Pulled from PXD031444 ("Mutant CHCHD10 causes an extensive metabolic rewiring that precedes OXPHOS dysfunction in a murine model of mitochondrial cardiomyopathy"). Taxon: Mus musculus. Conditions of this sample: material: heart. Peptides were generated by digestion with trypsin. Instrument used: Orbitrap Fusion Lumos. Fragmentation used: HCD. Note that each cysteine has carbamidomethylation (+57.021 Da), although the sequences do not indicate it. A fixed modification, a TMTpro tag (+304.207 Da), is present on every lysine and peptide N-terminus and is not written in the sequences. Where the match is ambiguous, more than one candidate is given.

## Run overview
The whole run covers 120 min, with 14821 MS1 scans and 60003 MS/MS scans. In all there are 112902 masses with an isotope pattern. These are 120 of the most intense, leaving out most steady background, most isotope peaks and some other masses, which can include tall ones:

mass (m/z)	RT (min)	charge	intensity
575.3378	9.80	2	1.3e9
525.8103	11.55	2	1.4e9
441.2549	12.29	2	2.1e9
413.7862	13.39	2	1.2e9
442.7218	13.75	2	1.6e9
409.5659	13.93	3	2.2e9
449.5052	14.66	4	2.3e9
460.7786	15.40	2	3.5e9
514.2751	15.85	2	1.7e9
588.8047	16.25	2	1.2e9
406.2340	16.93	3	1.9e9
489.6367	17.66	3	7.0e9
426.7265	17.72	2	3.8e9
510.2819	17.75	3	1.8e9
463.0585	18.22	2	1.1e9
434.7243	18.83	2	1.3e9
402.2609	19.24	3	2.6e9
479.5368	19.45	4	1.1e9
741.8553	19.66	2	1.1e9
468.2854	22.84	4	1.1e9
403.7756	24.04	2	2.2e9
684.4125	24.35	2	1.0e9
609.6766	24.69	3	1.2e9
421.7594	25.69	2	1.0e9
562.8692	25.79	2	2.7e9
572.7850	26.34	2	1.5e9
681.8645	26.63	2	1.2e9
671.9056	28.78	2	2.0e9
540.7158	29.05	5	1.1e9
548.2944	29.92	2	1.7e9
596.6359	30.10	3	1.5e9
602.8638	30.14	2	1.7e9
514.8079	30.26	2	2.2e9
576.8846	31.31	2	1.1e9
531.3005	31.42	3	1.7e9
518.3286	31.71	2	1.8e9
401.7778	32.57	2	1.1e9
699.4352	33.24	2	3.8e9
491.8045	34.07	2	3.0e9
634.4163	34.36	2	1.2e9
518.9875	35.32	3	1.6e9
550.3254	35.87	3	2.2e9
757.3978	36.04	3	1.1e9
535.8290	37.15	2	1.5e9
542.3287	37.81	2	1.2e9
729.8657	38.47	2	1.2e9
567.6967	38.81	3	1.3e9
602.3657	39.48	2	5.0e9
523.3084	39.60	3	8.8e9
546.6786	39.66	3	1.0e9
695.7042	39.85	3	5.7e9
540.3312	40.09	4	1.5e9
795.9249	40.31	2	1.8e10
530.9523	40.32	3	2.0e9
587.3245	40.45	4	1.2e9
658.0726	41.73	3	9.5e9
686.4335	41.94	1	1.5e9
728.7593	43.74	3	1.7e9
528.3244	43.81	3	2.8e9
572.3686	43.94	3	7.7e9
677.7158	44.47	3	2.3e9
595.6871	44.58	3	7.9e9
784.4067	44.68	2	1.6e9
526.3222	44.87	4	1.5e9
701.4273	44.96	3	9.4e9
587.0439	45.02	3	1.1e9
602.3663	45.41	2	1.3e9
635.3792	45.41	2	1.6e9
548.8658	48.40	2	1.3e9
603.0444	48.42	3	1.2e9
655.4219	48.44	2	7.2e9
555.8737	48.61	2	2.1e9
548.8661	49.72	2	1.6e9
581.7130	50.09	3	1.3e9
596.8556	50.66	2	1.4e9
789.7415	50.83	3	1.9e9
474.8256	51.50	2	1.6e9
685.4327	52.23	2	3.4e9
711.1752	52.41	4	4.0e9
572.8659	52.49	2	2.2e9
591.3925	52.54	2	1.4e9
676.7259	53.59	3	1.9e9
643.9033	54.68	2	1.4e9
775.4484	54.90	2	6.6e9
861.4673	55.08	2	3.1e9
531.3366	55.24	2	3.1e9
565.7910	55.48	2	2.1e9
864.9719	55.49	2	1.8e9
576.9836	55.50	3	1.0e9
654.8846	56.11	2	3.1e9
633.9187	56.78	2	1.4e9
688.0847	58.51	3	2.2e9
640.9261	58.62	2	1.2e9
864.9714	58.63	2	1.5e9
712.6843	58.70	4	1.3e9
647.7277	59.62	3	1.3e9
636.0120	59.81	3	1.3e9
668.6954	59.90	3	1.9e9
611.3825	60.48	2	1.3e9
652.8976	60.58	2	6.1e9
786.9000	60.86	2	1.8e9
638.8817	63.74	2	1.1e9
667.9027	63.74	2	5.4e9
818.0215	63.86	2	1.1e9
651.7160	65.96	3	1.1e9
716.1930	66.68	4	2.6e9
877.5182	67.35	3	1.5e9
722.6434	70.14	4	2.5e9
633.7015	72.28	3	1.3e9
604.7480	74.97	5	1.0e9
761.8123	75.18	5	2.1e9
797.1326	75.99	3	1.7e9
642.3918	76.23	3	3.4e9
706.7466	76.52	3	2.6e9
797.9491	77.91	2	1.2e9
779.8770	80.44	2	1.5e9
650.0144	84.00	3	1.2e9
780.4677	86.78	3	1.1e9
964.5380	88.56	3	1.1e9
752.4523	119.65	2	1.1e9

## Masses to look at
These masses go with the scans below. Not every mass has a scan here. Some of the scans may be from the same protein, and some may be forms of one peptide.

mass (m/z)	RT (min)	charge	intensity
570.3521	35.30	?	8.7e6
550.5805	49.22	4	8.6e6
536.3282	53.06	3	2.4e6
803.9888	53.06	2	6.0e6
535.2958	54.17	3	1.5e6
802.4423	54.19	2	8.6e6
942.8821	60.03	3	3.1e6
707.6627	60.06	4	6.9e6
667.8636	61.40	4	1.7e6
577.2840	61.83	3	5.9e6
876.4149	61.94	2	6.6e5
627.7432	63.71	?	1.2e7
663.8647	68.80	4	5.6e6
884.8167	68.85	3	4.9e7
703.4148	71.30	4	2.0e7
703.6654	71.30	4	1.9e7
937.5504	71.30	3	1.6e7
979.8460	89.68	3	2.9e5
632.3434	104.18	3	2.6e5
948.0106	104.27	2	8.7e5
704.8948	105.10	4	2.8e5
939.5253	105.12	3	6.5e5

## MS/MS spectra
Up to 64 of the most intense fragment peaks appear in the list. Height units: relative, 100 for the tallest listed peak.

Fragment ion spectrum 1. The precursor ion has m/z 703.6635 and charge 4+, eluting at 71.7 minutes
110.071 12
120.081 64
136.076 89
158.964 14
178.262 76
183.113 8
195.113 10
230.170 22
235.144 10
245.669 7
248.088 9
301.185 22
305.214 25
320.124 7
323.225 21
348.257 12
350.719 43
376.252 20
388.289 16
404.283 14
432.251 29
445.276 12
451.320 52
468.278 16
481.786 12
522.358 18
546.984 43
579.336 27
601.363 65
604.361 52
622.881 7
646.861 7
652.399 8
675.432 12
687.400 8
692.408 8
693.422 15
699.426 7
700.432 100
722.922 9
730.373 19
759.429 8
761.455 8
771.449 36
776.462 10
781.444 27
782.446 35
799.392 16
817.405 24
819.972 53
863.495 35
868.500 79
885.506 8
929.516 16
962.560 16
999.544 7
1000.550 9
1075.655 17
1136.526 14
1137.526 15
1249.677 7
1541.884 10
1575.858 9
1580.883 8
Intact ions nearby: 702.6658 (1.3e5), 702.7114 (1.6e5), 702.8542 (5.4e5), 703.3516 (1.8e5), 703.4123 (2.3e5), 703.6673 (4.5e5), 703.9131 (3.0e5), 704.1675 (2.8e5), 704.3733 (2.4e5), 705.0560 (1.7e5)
Peak assignments:
ion	m/z
y1 +K	451.320
y5++	622.881
y6++ +E	687.400
y7++ +A	722.922
y8 +P	1541.884
y8++	771.449
y9++ +P	819.972
y9+++	546.984
y10++ +P	868.500
y10+++	579.336
b1 +A	376.252
b3 +PQ	601.363
b4 +V	700.432
b5 +Y	863.495
b6 +V	962.560
b7 +L	1075.655
a1	348.257
internal-PP	195.113
imm Y	136.076
tag ion	305.214
Shortlist:
1) APQVYVLPPPAEEMTKK selected as M+1 (confidence 99%)
From: Igh protein (Igh, Q58E56)

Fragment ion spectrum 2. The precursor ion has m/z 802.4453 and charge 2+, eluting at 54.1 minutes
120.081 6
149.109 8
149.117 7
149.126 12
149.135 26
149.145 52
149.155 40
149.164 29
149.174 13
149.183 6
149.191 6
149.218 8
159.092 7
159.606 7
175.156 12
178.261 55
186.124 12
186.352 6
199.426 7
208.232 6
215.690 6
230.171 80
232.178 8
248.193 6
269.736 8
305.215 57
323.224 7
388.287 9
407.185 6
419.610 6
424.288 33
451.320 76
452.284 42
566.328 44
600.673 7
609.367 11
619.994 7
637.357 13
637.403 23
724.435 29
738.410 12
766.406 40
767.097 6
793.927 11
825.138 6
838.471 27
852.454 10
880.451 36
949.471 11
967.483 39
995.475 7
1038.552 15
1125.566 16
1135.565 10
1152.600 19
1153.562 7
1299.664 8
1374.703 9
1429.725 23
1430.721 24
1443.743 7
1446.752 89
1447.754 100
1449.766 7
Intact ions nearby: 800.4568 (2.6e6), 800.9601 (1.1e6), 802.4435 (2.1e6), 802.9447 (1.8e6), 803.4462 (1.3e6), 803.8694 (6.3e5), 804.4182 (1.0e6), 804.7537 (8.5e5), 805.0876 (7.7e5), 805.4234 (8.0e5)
Peak assignments:
ion	m/z
y1 +K	451.320
y2 +W	637.403
y3 +S	724.435
y4 +N	838.471
y6 +AE	1038.552
y7 +N	1152.600
b1 +F	452.284
b2 +N	566.328
b4 +AE	766.406
b5 +N	880.451
b6 +S	967.483
b7 +W	1153.562
b6-H2O	949.471
a1	424.288
a3	609.367
a4	738.410
a5	852.454
a7	1125.566
parent-NH3++	793.927
imm F	120.081
imm W	159.092
tag ion	305.215
Shortlist:
1) FNAENSWK (confidence 99%)
From: Aldehyde oxidase 1 (Aox1, O54754)

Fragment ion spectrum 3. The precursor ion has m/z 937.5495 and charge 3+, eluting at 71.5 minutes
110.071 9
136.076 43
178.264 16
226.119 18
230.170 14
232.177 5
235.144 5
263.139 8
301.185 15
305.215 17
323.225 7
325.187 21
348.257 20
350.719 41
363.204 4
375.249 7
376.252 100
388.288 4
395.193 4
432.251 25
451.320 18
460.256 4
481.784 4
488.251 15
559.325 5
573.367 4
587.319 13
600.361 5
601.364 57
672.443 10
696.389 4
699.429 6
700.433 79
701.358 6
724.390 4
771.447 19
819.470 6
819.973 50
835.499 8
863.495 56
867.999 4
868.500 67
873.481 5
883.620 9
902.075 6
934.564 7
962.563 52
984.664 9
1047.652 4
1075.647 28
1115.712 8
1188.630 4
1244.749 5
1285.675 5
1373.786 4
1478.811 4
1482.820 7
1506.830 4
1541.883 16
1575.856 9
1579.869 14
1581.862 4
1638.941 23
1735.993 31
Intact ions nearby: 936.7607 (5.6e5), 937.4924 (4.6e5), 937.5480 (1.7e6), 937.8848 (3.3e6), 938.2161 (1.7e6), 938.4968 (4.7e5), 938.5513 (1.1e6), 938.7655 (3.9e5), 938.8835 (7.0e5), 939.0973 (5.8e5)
Peak assignments:
ion	m/z
y1 +K	451.320
y2 +K	883.620
y3 +T	984.664
y4 +M	1115.712
y5 +E	1244.749
y6 +E	1373.786
y8 +PA	1541.883
y8++	771.447
y9 +P	1638.941
y9++	819.973
y10 +P	1735.993
y10++	868.500
b1 +A	376.252
b3 +PQ	601.364
b4 +V	700.433
b5 +Y	863.495
b6 +V	962.563
b7 +L	1075.647
a1	348.257
a3	573.367
a5	835.499
a6	934.564
a7	1047.652
internal-PQ	226.119
internal-VY-CO	235.144
internal-VY	263.139
internal-PQV	325.187
internal-PPPA	363.204
internal-PPAE	395.193
internal-PQVY	488.251
internal-PQVYV	587.319
imm Y	136.076
tag ion	305.215
Shortlist:
1) APQVYVLPPPAEEMTKK (confidence 99%)
From: Igh protein (Igh, Q58E56)

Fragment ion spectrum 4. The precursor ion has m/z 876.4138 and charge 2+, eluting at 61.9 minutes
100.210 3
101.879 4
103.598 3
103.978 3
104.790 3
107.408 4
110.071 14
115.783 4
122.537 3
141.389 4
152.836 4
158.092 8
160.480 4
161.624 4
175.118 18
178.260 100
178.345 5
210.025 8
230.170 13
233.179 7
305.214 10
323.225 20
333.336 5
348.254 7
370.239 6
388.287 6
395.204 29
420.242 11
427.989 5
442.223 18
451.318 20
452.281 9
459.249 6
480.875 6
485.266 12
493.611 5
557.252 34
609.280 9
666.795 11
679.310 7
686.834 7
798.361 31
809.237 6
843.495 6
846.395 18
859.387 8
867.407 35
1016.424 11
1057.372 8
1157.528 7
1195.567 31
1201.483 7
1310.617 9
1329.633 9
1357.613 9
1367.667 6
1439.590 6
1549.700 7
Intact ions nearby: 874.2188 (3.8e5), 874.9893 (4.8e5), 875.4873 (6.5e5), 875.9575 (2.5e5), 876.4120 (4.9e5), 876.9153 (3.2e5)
Peak assignments:
ion	m/z
y1 +R	175.118
y3 +GY	395.204
y10	1195.567
y11 +D	1310.617
b1 +D[Cation:Na]	442.223
b2 +D	557.252
b6	1016.424
b9 +VIE	1357.613
y1-NH3	158.092
parent-H2O++	867.407
tag ion	305.214
Shortlist:
1) DDGSWEVIEGYR with a sodium ion in place of a proton (+21.982 Da) (unlocalised) (confidence 40%)
From: Glutamate dehydrogenase 1, mitochondrial (Glud1, P26443), if the peptide is right

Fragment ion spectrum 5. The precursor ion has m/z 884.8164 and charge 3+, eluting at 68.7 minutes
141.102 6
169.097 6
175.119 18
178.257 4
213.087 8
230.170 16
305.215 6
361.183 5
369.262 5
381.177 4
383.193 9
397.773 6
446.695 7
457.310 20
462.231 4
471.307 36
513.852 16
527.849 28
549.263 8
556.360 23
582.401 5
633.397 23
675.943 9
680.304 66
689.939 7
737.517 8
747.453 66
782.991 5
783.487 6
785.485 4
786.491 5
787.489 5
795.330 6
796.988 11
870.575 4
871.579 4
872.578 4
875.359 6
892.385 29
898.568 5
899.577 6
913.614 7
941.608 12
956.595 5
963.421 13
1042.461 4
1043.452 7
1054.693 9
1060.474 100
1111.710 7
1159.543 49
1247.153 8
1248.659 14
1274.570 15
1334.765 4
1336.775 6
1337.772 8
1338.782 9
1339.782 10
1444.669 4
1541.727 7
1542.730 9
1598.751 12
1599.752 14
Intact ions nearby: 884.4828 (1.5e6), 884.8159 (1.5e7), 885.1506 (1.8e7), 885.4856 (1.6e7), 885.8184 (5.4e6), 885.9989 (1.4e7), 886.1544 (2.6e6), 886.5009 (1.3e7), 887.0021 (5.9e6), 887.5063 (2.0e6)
Peak assignments:
ion	m/z
y1 +R	175.119
y3 +GE	361.183
y4 +T	462.231
y5 +S	549.263
y6 +M	680.304
y7 +D	795.330
y8 +P	892.385
y8++	446.695
y9 +A	963.421
y10 +P	1060.474
y11 +V	1159.543
y12 +D	1274.570
y14 +GI	1444.669
y15 +P	1541.727
y16 +G	1598.751
b1 +K	737.517
b1++	369.262
b2++ +G	397.773
b3 +F	941.608
b3++	471.307
b4 +I	1054.693
b4++	527.849
b5 +G	1111.710
b5++	556.360
b7++ +PG	633.397
b8++ +I	689.939
b9++ +D	747.453
b10++ +V	796.988
y8-NH3	875.359
y10-H2O	1042.461
y10-NH3	1043.452
a3	913.614
internal-PA-CO	141.102
internal-PA	169.097
internal-PD	213.087
internal-PAPD	381.177
internal-PGID	383.193
tag ion	305.215
y15 isotope	1542.730
y16 isotope	1599.752
Shortlist:
1) KGFIGPGIDVPAPDMSTGER (confidence 99%)
From: Glutamate dehydrogenase 1, mitochondrial (Glud1, P26443)

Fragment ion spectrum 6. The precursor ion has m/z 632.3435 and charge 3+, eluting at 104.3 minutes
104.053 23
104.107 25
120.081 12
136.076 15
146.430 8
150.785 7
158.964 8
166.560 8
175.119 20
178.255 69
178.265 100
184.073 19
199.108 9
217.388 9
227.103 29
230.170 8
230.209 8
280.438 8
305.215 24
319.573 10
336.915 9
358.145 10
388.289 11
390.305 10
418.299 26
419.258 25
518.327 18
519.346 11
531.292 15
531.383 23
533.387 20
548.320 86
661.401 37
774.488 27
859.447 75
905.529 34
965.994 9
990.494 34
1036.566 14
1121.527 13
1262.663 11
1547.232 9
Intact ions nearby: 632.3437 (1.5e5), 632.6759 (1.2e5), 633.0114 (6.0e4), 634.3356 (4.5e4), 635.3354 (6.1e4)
Peak assignments:
ion	m/z
y1 +R	175.119
y4 +PYL	548.320
y5 +L	661.401
y6 +L	774.488
y7 +M	905.529
y8 +M	1036.566
y10 +PE	1262.663
b1 +N	419.258
b2 +V	518.327
b5 +DPE	859.447
b6 +M	990.494
b7 +M	1121.527
y4-NH3	531.292
internal-PE-CO	199.108
internal-PE	227.103
internal-PEM	358.145
imm M	104.053
imm Y	136.076
tag ion	305.215
Shortlist:
1) NVDPEMMLLPYLR (confidence 99%)
From: Aldehyde oxidase 1 (Aox1, O54754)

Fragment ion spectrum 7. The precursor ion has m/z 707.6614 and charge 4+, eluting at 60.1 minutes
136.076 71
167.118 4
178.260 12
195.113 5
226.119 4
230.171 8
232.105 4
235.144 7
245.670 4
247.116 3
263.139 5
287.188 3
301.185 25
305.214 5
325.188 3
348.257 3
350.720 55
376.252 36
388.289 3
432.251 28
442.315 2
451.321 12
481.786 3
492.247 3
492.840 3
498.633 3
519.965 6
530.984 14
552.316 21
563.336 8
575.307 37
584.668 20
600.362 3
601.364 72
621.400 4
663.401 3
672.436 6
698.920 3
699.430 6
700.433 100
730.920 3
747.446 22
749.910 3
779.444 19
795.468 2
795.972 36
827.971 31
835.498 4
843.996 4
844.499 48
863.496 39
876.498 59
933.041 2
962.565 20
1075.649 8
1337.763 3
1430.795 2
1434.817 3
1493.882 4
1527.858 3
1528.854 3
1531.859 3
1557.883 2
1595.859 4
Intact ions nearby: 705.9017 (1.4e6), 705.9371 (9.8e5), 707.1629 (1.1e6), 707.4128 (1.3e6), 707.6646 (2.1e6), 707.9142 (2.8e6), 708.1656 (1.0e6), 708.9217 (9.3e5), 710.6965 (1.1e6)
Peak assignments:
ion	m/z
y1 +K	451.321
y2++ +K	442.315
y3++ +T	492.840
y7++	730.920
y8 +P	1557.883
y8++	779.444
y8+++	519.965
y9++ +P	827.971
y9+++	552.316
y10++ +P	876.498
y10+++	584.668
y11++ +L	933.041
b1 +A	376.252
b3 +PQ	601.364
b4 +V	700.433
b5 +Y	863.496
b6 +V	962.565
b7 +L	1075.649
y7-CH4SO++	698.920
y8-CH4SO	1493.882
y8-CH4SO++	747.446
y9-CH4SO++	795.972
y10-CH4SO++	844.499
a1	348.257
a4	672.436
a5	835.498
internal-PP-CO	167.118
internal-PP	195.113
internal-PQ	226.119
internal-VY-CO	235.144
internal-VY	263.139
internal-PQV	325.188
internal-PPPAE	492.247
imm Y	136.076
tag ion	305.214
Shortlist:
1) APQVYVLPPPAEEM[Oxidation]TKK selected as M+1 (confidence 98%)
From: Igh protein (Igh, Q58E56)

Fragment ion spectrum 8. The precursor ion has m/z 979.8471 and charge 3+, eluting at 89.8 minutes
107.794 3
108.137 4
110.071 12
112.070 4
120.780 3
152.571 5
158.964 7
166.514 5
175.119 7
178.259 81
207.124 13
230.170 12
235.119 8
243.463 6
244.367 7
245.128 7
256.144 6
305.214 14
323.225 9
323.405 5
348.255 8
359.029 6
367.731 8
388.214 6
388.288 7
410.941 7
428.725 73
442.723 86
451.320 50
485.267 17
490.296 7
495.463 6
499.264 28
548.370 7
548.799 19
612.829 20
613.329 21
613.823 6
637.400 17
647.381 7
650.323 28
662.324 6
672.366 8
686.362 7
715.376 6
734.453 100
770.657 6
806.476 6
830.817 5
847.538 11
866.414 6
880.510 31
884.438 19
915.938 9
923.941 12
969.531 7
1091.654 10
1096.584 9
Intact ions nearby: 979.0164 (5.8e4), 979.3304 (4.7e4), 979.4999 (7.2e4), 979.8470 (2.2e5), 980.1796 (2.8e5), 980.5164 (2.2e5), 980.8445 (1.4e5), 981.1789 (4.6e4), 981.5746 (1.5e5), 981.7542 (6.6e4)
Peak assignments:
ion	m/z
y1 +K	451.320
y2 +W	637.400
y3 +P	734.453
y3++	367.731
y4 +L	847.538
y6 +PF	1091.654
b2 +AN	490.296
b3 +C	650.323
b5 +PH	884.438
b5++	442.723
b6++ +I	499.264
b7 +V	1096.584
b7++	548.799
b8++ +Q	612.829
b9++ +F	686.362
b14++	923.941
a1	348.255
internal-PH-CO	207.124
internal-PH	235.119
internal-PF	245.128
imm H	110.071
tag ion	305.214
b8++ isotope	613.329
Shortlist:
1) ANCPHIVQFGSTDDPFLPWK (confidence 99%)
From: Serine hydrolase RBBP9 (Rbbp9, O88851)

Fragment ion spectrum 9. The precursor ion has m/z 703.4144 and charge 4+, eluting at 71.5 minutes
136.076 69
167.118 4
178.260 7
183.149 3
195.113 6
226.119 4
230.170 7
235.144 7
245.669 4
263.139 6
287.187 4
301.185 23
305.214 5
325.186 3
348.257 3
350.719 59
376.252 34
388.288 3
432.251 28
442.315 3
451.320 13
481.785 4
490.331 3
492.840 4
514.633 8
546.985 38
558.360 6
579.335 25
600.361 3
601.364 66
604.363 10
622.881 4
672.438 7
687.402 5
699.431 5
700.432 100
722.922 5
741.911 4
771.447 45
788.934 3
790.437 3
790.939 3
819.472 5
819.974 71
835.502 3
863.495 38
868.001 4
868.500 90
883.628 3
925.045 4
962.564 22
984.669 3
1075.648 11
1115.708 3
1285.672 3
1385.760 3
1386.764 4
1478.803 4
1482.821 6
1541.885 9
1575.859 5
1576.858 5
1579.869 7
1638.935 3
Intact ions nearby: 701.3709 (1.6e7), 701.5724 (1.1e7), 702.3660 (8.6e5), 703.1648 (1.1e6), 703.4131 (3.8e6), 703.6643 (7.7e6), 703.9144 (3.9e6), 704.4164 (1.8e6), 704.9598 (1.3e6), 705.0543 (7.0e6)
The same neutral mass as scan 3, at another charge and at about the same time. Recurring here: scan 3's y2, y3, y4, y8, y8++, y9, y9++ and y10++.
Peak assignments:
ion	m/z
y1 +K	451.320
y2 +K	883.628
y2++	442.315
y3 +T	984.669
y3++	492.840
y4 +M	1115.708
y4++	558.360
y5++ +E	622.881
y6++ +E	687.402
y7++ +A	722.922
y8 +P	1541.885
y8++	771.447
y8+++	514.633
y9 +P	1638.935
y9++	819.974
y9+++	546.985
y10++ +P	868.500
y10+++	579.335
y11++ +L	925.045
b1 +A	376.252
b3 +PQ	601.364
b4 +V	700.432
b5 +Y	863.495
b6 +V	962.564
b7 +L	1075.648
a1	348.257
a4	672.438
a5	835.502
internal-PP-CO	167.118
internal-PP	195.113
internal-PQ	226.119
internal-VY-CO	235.144
internal-VY	263.139
internal-PQV	325.186
imm Y	136.076
tag ion	305.214
Shortlist:
1) APQVYVLPPPAEEMTKK (confidence 99%)
From: Igh protein (Igh, Q58E56)

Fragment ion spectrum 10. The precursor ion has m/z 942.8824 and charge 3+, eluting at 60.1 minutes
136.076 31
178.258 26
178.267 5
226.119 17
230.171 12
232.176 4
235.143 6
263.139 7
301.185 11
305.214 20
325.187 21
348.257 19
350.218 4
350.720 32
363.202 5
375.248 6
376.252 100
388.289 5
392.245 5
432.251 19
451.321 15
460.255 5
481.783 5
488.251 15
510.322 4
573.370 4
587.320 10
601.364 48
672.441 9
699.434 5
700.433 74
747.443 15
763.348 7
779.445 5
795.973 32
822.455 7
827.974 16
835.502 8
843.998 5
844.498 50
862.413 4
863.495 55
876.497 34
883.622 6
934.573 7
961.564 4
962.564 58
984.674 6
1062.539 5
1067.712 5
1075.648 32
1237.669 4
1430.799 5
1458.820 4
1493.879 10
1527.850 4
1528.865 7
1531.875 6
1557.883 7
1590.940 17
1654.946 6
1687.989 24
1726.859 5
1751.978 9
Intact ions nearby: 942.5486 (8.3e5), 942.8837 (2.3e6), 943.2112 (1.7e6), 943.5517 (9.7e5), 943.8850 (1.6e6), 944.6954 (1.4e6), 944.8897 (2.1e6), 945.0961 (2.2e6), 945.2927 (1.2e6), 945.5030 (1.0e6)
Compared with scan 9, this peptide measures about 16.00 Da heavier. Shared peaks include that scan's b3, b4, b5, b6, b7, y1, y2 and y3. Moved by the same mass, divided by the ion's charge: scan 9's y8 to 1557.883, y8++ to 779.445, y9 to 1654.946, y9++ to 827.974, y10++ to 876.497.
Peak assignments:
ion	m/z
y1 +K	451.321
y2 +K	883.622
y3 +T	984.674
y8	1557.883
y8++	779.445
y9 +P	1654.946
y9++	827.974
y10 +P	1751.978
y10++	876.497
b1 +A	376.252
b3 +PQ	601.364
b4 +V	700.433
b5 +Y	863.495
b6 +V	962.564
b7 +L	1075.648
y4-CH4SO	1067.712
y8-CH4SO	1493.879
y8-CH4SO++	747.443
y9-CH4SO	1590.940
y9-CH4SO++	795.973
y10-CH4SO	1687.989
y10-CH4SO++	844.498
a1	348.257
a3	573.370
a4	672.441
a5	835.502
a6	934.573
internal-PQ	226.119
internal-VY-CO	235.143
internal-VY	263.139
internal-PQV	325.187
internal-PPPA	363.202
internal-PQVY	488.251
internal-PQVYV	587.320
imm Y	136.076
tag ion	305.214
Shortlist:
1) APQVYVLPPPAEEM[Oxidation]TKK (confidence 99%)
From: Igh protein (Igh, Q58E56)

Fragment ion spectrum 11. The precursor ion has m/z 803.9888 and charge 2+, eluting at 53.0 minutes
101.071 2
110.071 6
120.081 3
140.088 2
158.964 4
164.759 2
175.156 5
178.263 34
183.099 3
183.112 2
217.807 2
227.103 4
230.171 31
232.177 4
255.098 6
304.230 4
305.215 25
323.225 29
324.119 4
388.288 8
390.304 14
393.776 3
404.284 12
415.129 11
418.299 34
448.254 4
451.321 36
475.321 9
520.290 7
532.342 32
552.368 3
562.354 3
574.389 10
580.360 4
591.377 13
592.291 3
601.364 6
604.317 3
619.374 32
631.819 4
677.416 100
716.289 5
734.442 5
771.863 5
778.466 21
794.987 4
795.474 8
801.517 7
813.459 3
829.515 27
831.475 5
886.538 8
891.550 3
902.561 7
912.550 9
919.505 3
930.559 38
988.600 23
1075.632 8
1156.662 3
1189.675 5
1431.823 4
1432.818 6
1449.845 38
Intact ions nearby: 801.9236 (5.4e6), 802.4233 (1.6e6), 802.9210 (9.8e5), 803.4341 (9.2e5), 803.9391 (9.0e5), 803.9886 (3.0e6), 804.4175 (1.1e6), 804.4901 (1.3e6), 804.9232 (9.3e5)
Peak assignments:
ion	m/z
y1 +K	451.321
y2 +E	580.360
y3 +P	677.416
y4 +T	778.466
y5 +L	891.550
y6 +P	988.600
y7 +S	1075.632
y8 +N	1189.675
b1 +L	418.299
b2 +N	532.342
b3 +S	619.374
b5 +PL	829.515
b6 +T	930.559
b8 +PE	1156.662
y2-H2O	562.354
b3-H2O	601.364
b6-H2O	912.550
a1	390.304
a3	591.377
a5	801.517
a6	902.561
parent-H2O++	794.987
parent-NH3++	795.474
internal-PE	227.103
tag ion	305.215
Shortlist:
1) LNSPLTPEK (confidence 99%)
From: Aldehyde oxidase 1 (Aox1, O54754)

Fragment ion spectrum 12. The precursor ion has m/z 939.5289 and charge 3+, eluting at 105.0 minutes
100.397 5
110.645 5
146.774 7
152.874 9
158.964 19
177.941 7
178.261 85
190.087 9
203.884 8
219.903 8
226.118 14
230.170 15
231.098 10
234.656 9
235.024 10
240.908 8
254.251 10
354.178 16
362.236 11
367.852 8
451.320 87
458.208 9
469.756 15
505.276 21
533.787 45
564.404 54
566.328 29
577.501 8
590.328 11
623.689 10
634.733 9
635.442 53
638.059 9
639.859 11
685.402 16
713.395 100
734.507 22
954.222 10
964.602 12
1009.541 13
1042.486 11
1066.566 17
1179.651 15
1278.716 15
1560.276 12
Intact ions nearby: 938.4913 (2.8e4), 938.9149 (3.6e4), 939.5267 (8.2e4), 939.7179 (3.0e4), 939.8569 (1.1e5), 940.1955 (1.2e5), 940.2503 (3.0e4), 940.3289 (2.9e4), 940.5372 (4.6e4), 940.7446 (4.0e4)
Peak assignments:
ion	m/z
y1 +K	451.320
y2 +I	564.404
y3 +A	635.442
y4 +V	734.507
y6 +TE	964.602
b1 +G	362.236
b3 +FG	566.328
b4 +F	713.395
b7 +PQA	1009.541
b8 +G	1066.566
b9 +L	1179.651
b10 +V	1278.716
a4	685.402
internal-PQ	226.118
internal-TE	231.098
internal-PQAG	354.178
Shortlist:
1) GFGFPQAGLVTEACITEVAIK (confidence 90%)
From: Aldehyde oxidase 1 (Aox1, O54754)

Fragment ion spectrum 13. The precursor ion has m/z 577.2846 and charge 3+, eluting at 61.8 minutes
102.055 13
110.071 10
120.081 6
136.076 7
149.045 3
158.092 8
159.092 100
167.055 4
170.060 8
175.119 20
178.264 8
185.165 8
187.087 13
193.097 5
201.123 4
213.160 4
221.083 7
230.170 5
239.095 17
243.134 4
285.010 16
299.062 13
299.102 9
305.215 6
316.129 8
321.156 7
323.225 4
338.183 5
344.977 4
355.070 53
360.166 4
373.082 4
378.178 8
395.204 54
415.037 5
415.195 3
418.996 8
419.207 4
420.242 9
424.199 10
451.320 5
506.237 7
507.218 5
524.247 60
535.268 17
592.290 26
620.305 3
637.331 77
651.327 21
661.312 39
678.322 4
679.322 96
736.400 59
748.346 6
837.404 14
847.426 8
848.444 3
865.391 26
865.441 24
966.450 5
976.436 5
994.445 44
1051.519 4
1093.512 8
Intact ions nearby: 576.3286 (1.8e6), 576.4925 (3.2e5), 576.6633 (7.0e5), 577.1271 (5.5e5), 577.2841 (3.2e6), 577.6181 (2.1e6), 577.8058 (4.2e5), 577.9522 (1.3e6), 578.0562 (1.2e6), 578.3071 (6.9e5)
Peak assignments:
ion	m/z
y1 +R	175.119
y2 +Y	338.183
y3 +G	395.204
y4 +E	524.247
y5 +I	637.331
y6 +V	736.400
y7 +E	865.441
y8 +W	1051.519
b1 +D	420.242
b2 +D	535.268
b3 +G	592.290
b4 +S	679.322
b6 +WE	994.445
b7 +V	1093.512
y1-NH3	158.092
y2-NH3	321.156
y3-NH3	378.178
y4-H2O	506.237
y4-NH3	507.218
y5-NH3	620.305
y7-H2O	847.426
b4-H2O	661.312
b6-H2O	976.436
a4	651.327
a6	966.450
internal-VI-CO	185.165
internal-VI	213.160
internal-IE	243.134
internal-WE	316.129
internal-WEV	415.195
imm E	102.055
imm Y	136.076
imm W	159.092
tag ion	305.215
Shortlist:
1) DDGSWEVIEGYR (confidence 99%)
From: Glutamate dehydrogenase 1, mitochondrial (Glud1, P26443)

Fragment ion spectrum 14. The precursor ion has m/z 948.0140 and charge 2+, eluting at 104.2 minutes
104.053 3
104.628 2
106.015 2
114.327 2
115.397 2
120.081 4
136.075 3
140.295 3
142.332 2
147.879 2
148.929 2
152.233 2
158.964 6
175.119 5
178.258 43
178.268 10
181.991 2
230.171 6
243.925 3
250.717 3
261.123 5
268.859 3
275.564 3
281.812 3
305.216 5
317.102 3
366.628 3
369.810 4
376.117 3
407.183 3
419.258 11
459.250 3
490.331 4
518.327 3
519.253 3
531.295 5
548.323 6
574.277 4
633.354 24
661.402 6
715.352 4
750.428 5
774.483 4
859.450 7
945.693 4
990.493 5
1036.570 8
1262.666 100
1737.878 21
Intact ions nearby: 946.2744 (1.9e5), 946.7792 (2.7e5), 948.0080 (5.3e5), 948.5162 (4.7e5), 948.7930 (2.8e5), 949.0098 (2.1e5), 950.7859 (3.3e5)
Same neutral mass as scan 6, in a different charge state and at about the same time. The peaks in common include scan 6's b5, b6, y1, y4, y5, y6, y8 and y10.
Peak assignments:
ion	m/z
y1 +R	175.119
y4 +PYL	548.323
y5 +L	661.402
y6 +L	774.483
y8 +MM	1036.570
y10 +PE	1262.666
b1 +N	419.258
b2 +V	518.327
b3 +D	633.354
b5 +PE	859.450
b6 +M	990.493
y4-NH3	531.295
a2	490.331
internal-PY	261.123
internal-PEMMLL	715.352
imm M	104.053
imm Y	136.075
tag ion	305.216
Shortlist:
1) NVDPEMMLLPYLR (confidence 99%)
From: Aldehyde oxidase 1 (Aox1, O54754)

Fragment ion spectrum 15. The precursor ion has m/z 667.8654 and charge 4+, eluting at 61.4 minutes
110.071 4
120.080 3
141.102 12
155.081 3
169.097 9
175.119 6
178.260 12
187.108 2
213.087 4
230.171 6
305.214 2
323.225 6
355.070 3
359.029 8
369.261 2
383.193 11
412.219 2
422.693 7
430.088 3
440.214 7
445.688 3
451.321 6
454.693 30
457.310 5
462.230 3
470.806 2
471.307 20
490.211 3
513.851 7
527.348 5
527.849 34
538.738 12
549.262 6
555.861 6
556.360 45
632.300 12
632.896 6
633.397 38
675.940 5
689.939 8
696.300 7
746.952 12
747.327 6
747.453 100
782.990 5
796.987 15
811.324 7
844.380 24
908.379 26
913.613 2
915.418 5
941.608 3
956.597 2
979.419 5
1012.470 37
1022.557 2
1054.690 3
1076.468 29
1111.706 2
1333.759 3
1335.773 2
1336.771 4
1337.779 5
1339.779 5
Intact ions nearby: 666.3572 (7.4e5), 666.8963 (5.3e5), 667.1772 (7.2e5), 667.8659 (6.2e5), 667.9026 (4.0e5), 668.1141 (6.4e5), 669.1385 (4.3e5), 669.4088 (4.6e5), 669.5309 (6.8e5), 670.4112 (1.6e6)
Compared with scan 5, this peptide measures about 16.01 Da heavier. Recurring here: that scan's b5++, b7++, b8++, b9++, b10++, y1, y4 and y5. Shifted by that mass, divided by the ion's charge: scan 5's y6 to 696.300, y7 to 811.324, y8 to 908.379, y8++ to 454.693, y9 to 979.419.
Peak assignments:
ion	m/z
y1 +R	175.119
y4 +TGE	462.230
y5 +S	549.262
y6 +M[Oxidation]	696.300
y7 +D	811.324
y8 +P	908.379
y8++	454.693
y9 +A	979.419
y9++	490.211
y10 +P	1076.468
y10++	538.738
b1++ +K	369.261
b3 +GF	941.608
b3++	471.307
b4 +I	1054.690
b4++	527.849
b5 +G	1111.706
b5++	556.360
b7++ +PG	633.397
b8++ +I	689.939
b9++ +D	747.453
b10++ +V	796.987
y6-CH4SO	632.300
y7-CH4SO	747.327
y8-CH4SO	844.380
y8-CH4SO++	422.693
y8-H2O++	445.688
y9-CH4SO	915.418
y10-CH4SO	1012.470
a3	913.613
internal-PA-CO	141.102
internal-GP	155.081
internal-PA	169.097
internal-PD	213.087
internal-PGID	383.193
imm F	120.080
tag ion	305.214
Shortlist:
1) KGFIGPGIDVPAPDM[Oxidation]STGER (confidence 99%)
From: Glutamate dehydrogenase 1, mitochondrial (Glud1, P26443)

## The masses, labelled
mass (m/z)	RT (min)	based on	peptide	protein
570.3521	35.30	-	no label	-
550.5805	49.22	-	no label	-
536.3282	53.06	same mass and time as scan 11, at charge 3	LNSPLTPEK	Aox1
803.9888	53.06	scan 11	LNSPLTPEK	Aox1
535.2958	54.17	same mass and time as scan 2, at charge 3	FNAENSWK	Aox1
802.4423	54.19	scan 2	FNAENSWK	Aox1
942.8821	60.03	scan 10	APQVYVLPPPAEEM[Oxidation]TKK	Igh
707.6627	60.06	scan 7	APQVYVLPPPAEEM[Oxidation]TKK selected as M+1	Igh
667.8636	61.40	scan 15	KGFIGPGIDVPAPDM[Oxidation]STGER	Glud1
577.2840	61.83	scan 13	DDGSWEVIEGYR	Glud1
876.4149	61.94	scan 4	DDGSWEVIEGYR and a sodium ion in place of a proton (+21.982 Da), position not fixed by the fragments (only a guess)	Glud1, if the peptide is right
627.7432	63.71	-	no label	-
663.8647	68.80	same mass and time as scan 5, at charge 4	KGFIGPGIDVPAPDMSTGER	Glud1
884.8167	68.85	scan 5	KGFIGPGIDVPAPDMSTGER	Glud1
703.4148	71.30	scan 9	APQVYVLPPPAEEMTKK	Igh
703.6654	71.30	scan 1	APQVYVLPPPAEEMTKK selected as M+1	Igh
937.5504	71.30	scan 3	APQVYVLPPPAEEMTKK	Igh
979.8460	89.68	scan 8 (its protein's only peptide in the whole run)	ANCPHIVQFGSTDDPFLPWK	Rbbp9 (rests on one peptide)
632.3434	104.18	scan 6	NVDPEMMLLPYLR	Aox1
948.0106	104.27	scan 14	NVDPEMMLLPYLR	Aox1
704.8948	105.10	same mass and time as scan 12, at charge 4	GFGFPQAGLVTEACITEVAIK	Aox1
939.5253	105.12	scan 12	GFGFPQAGLVTEACITEVAIK	Aox1

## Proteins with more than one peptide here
- Scans 2, 6, 11, 12 and 14: 4 peptides of Aldehyde oxidase 1 (Aox1, O54754). These scans cover residues 19-31, 917-937, 991-998 and 1297-1305 of its 1333 residues.
- Scans 5, 13 and 15: 2 peptides of Glutamate dehydrogenase 1, mitochondrial (Glud1, P26443). These scans cover residues 125-136 and 212-231 of its 558 residues. Scan 4 may belong here too.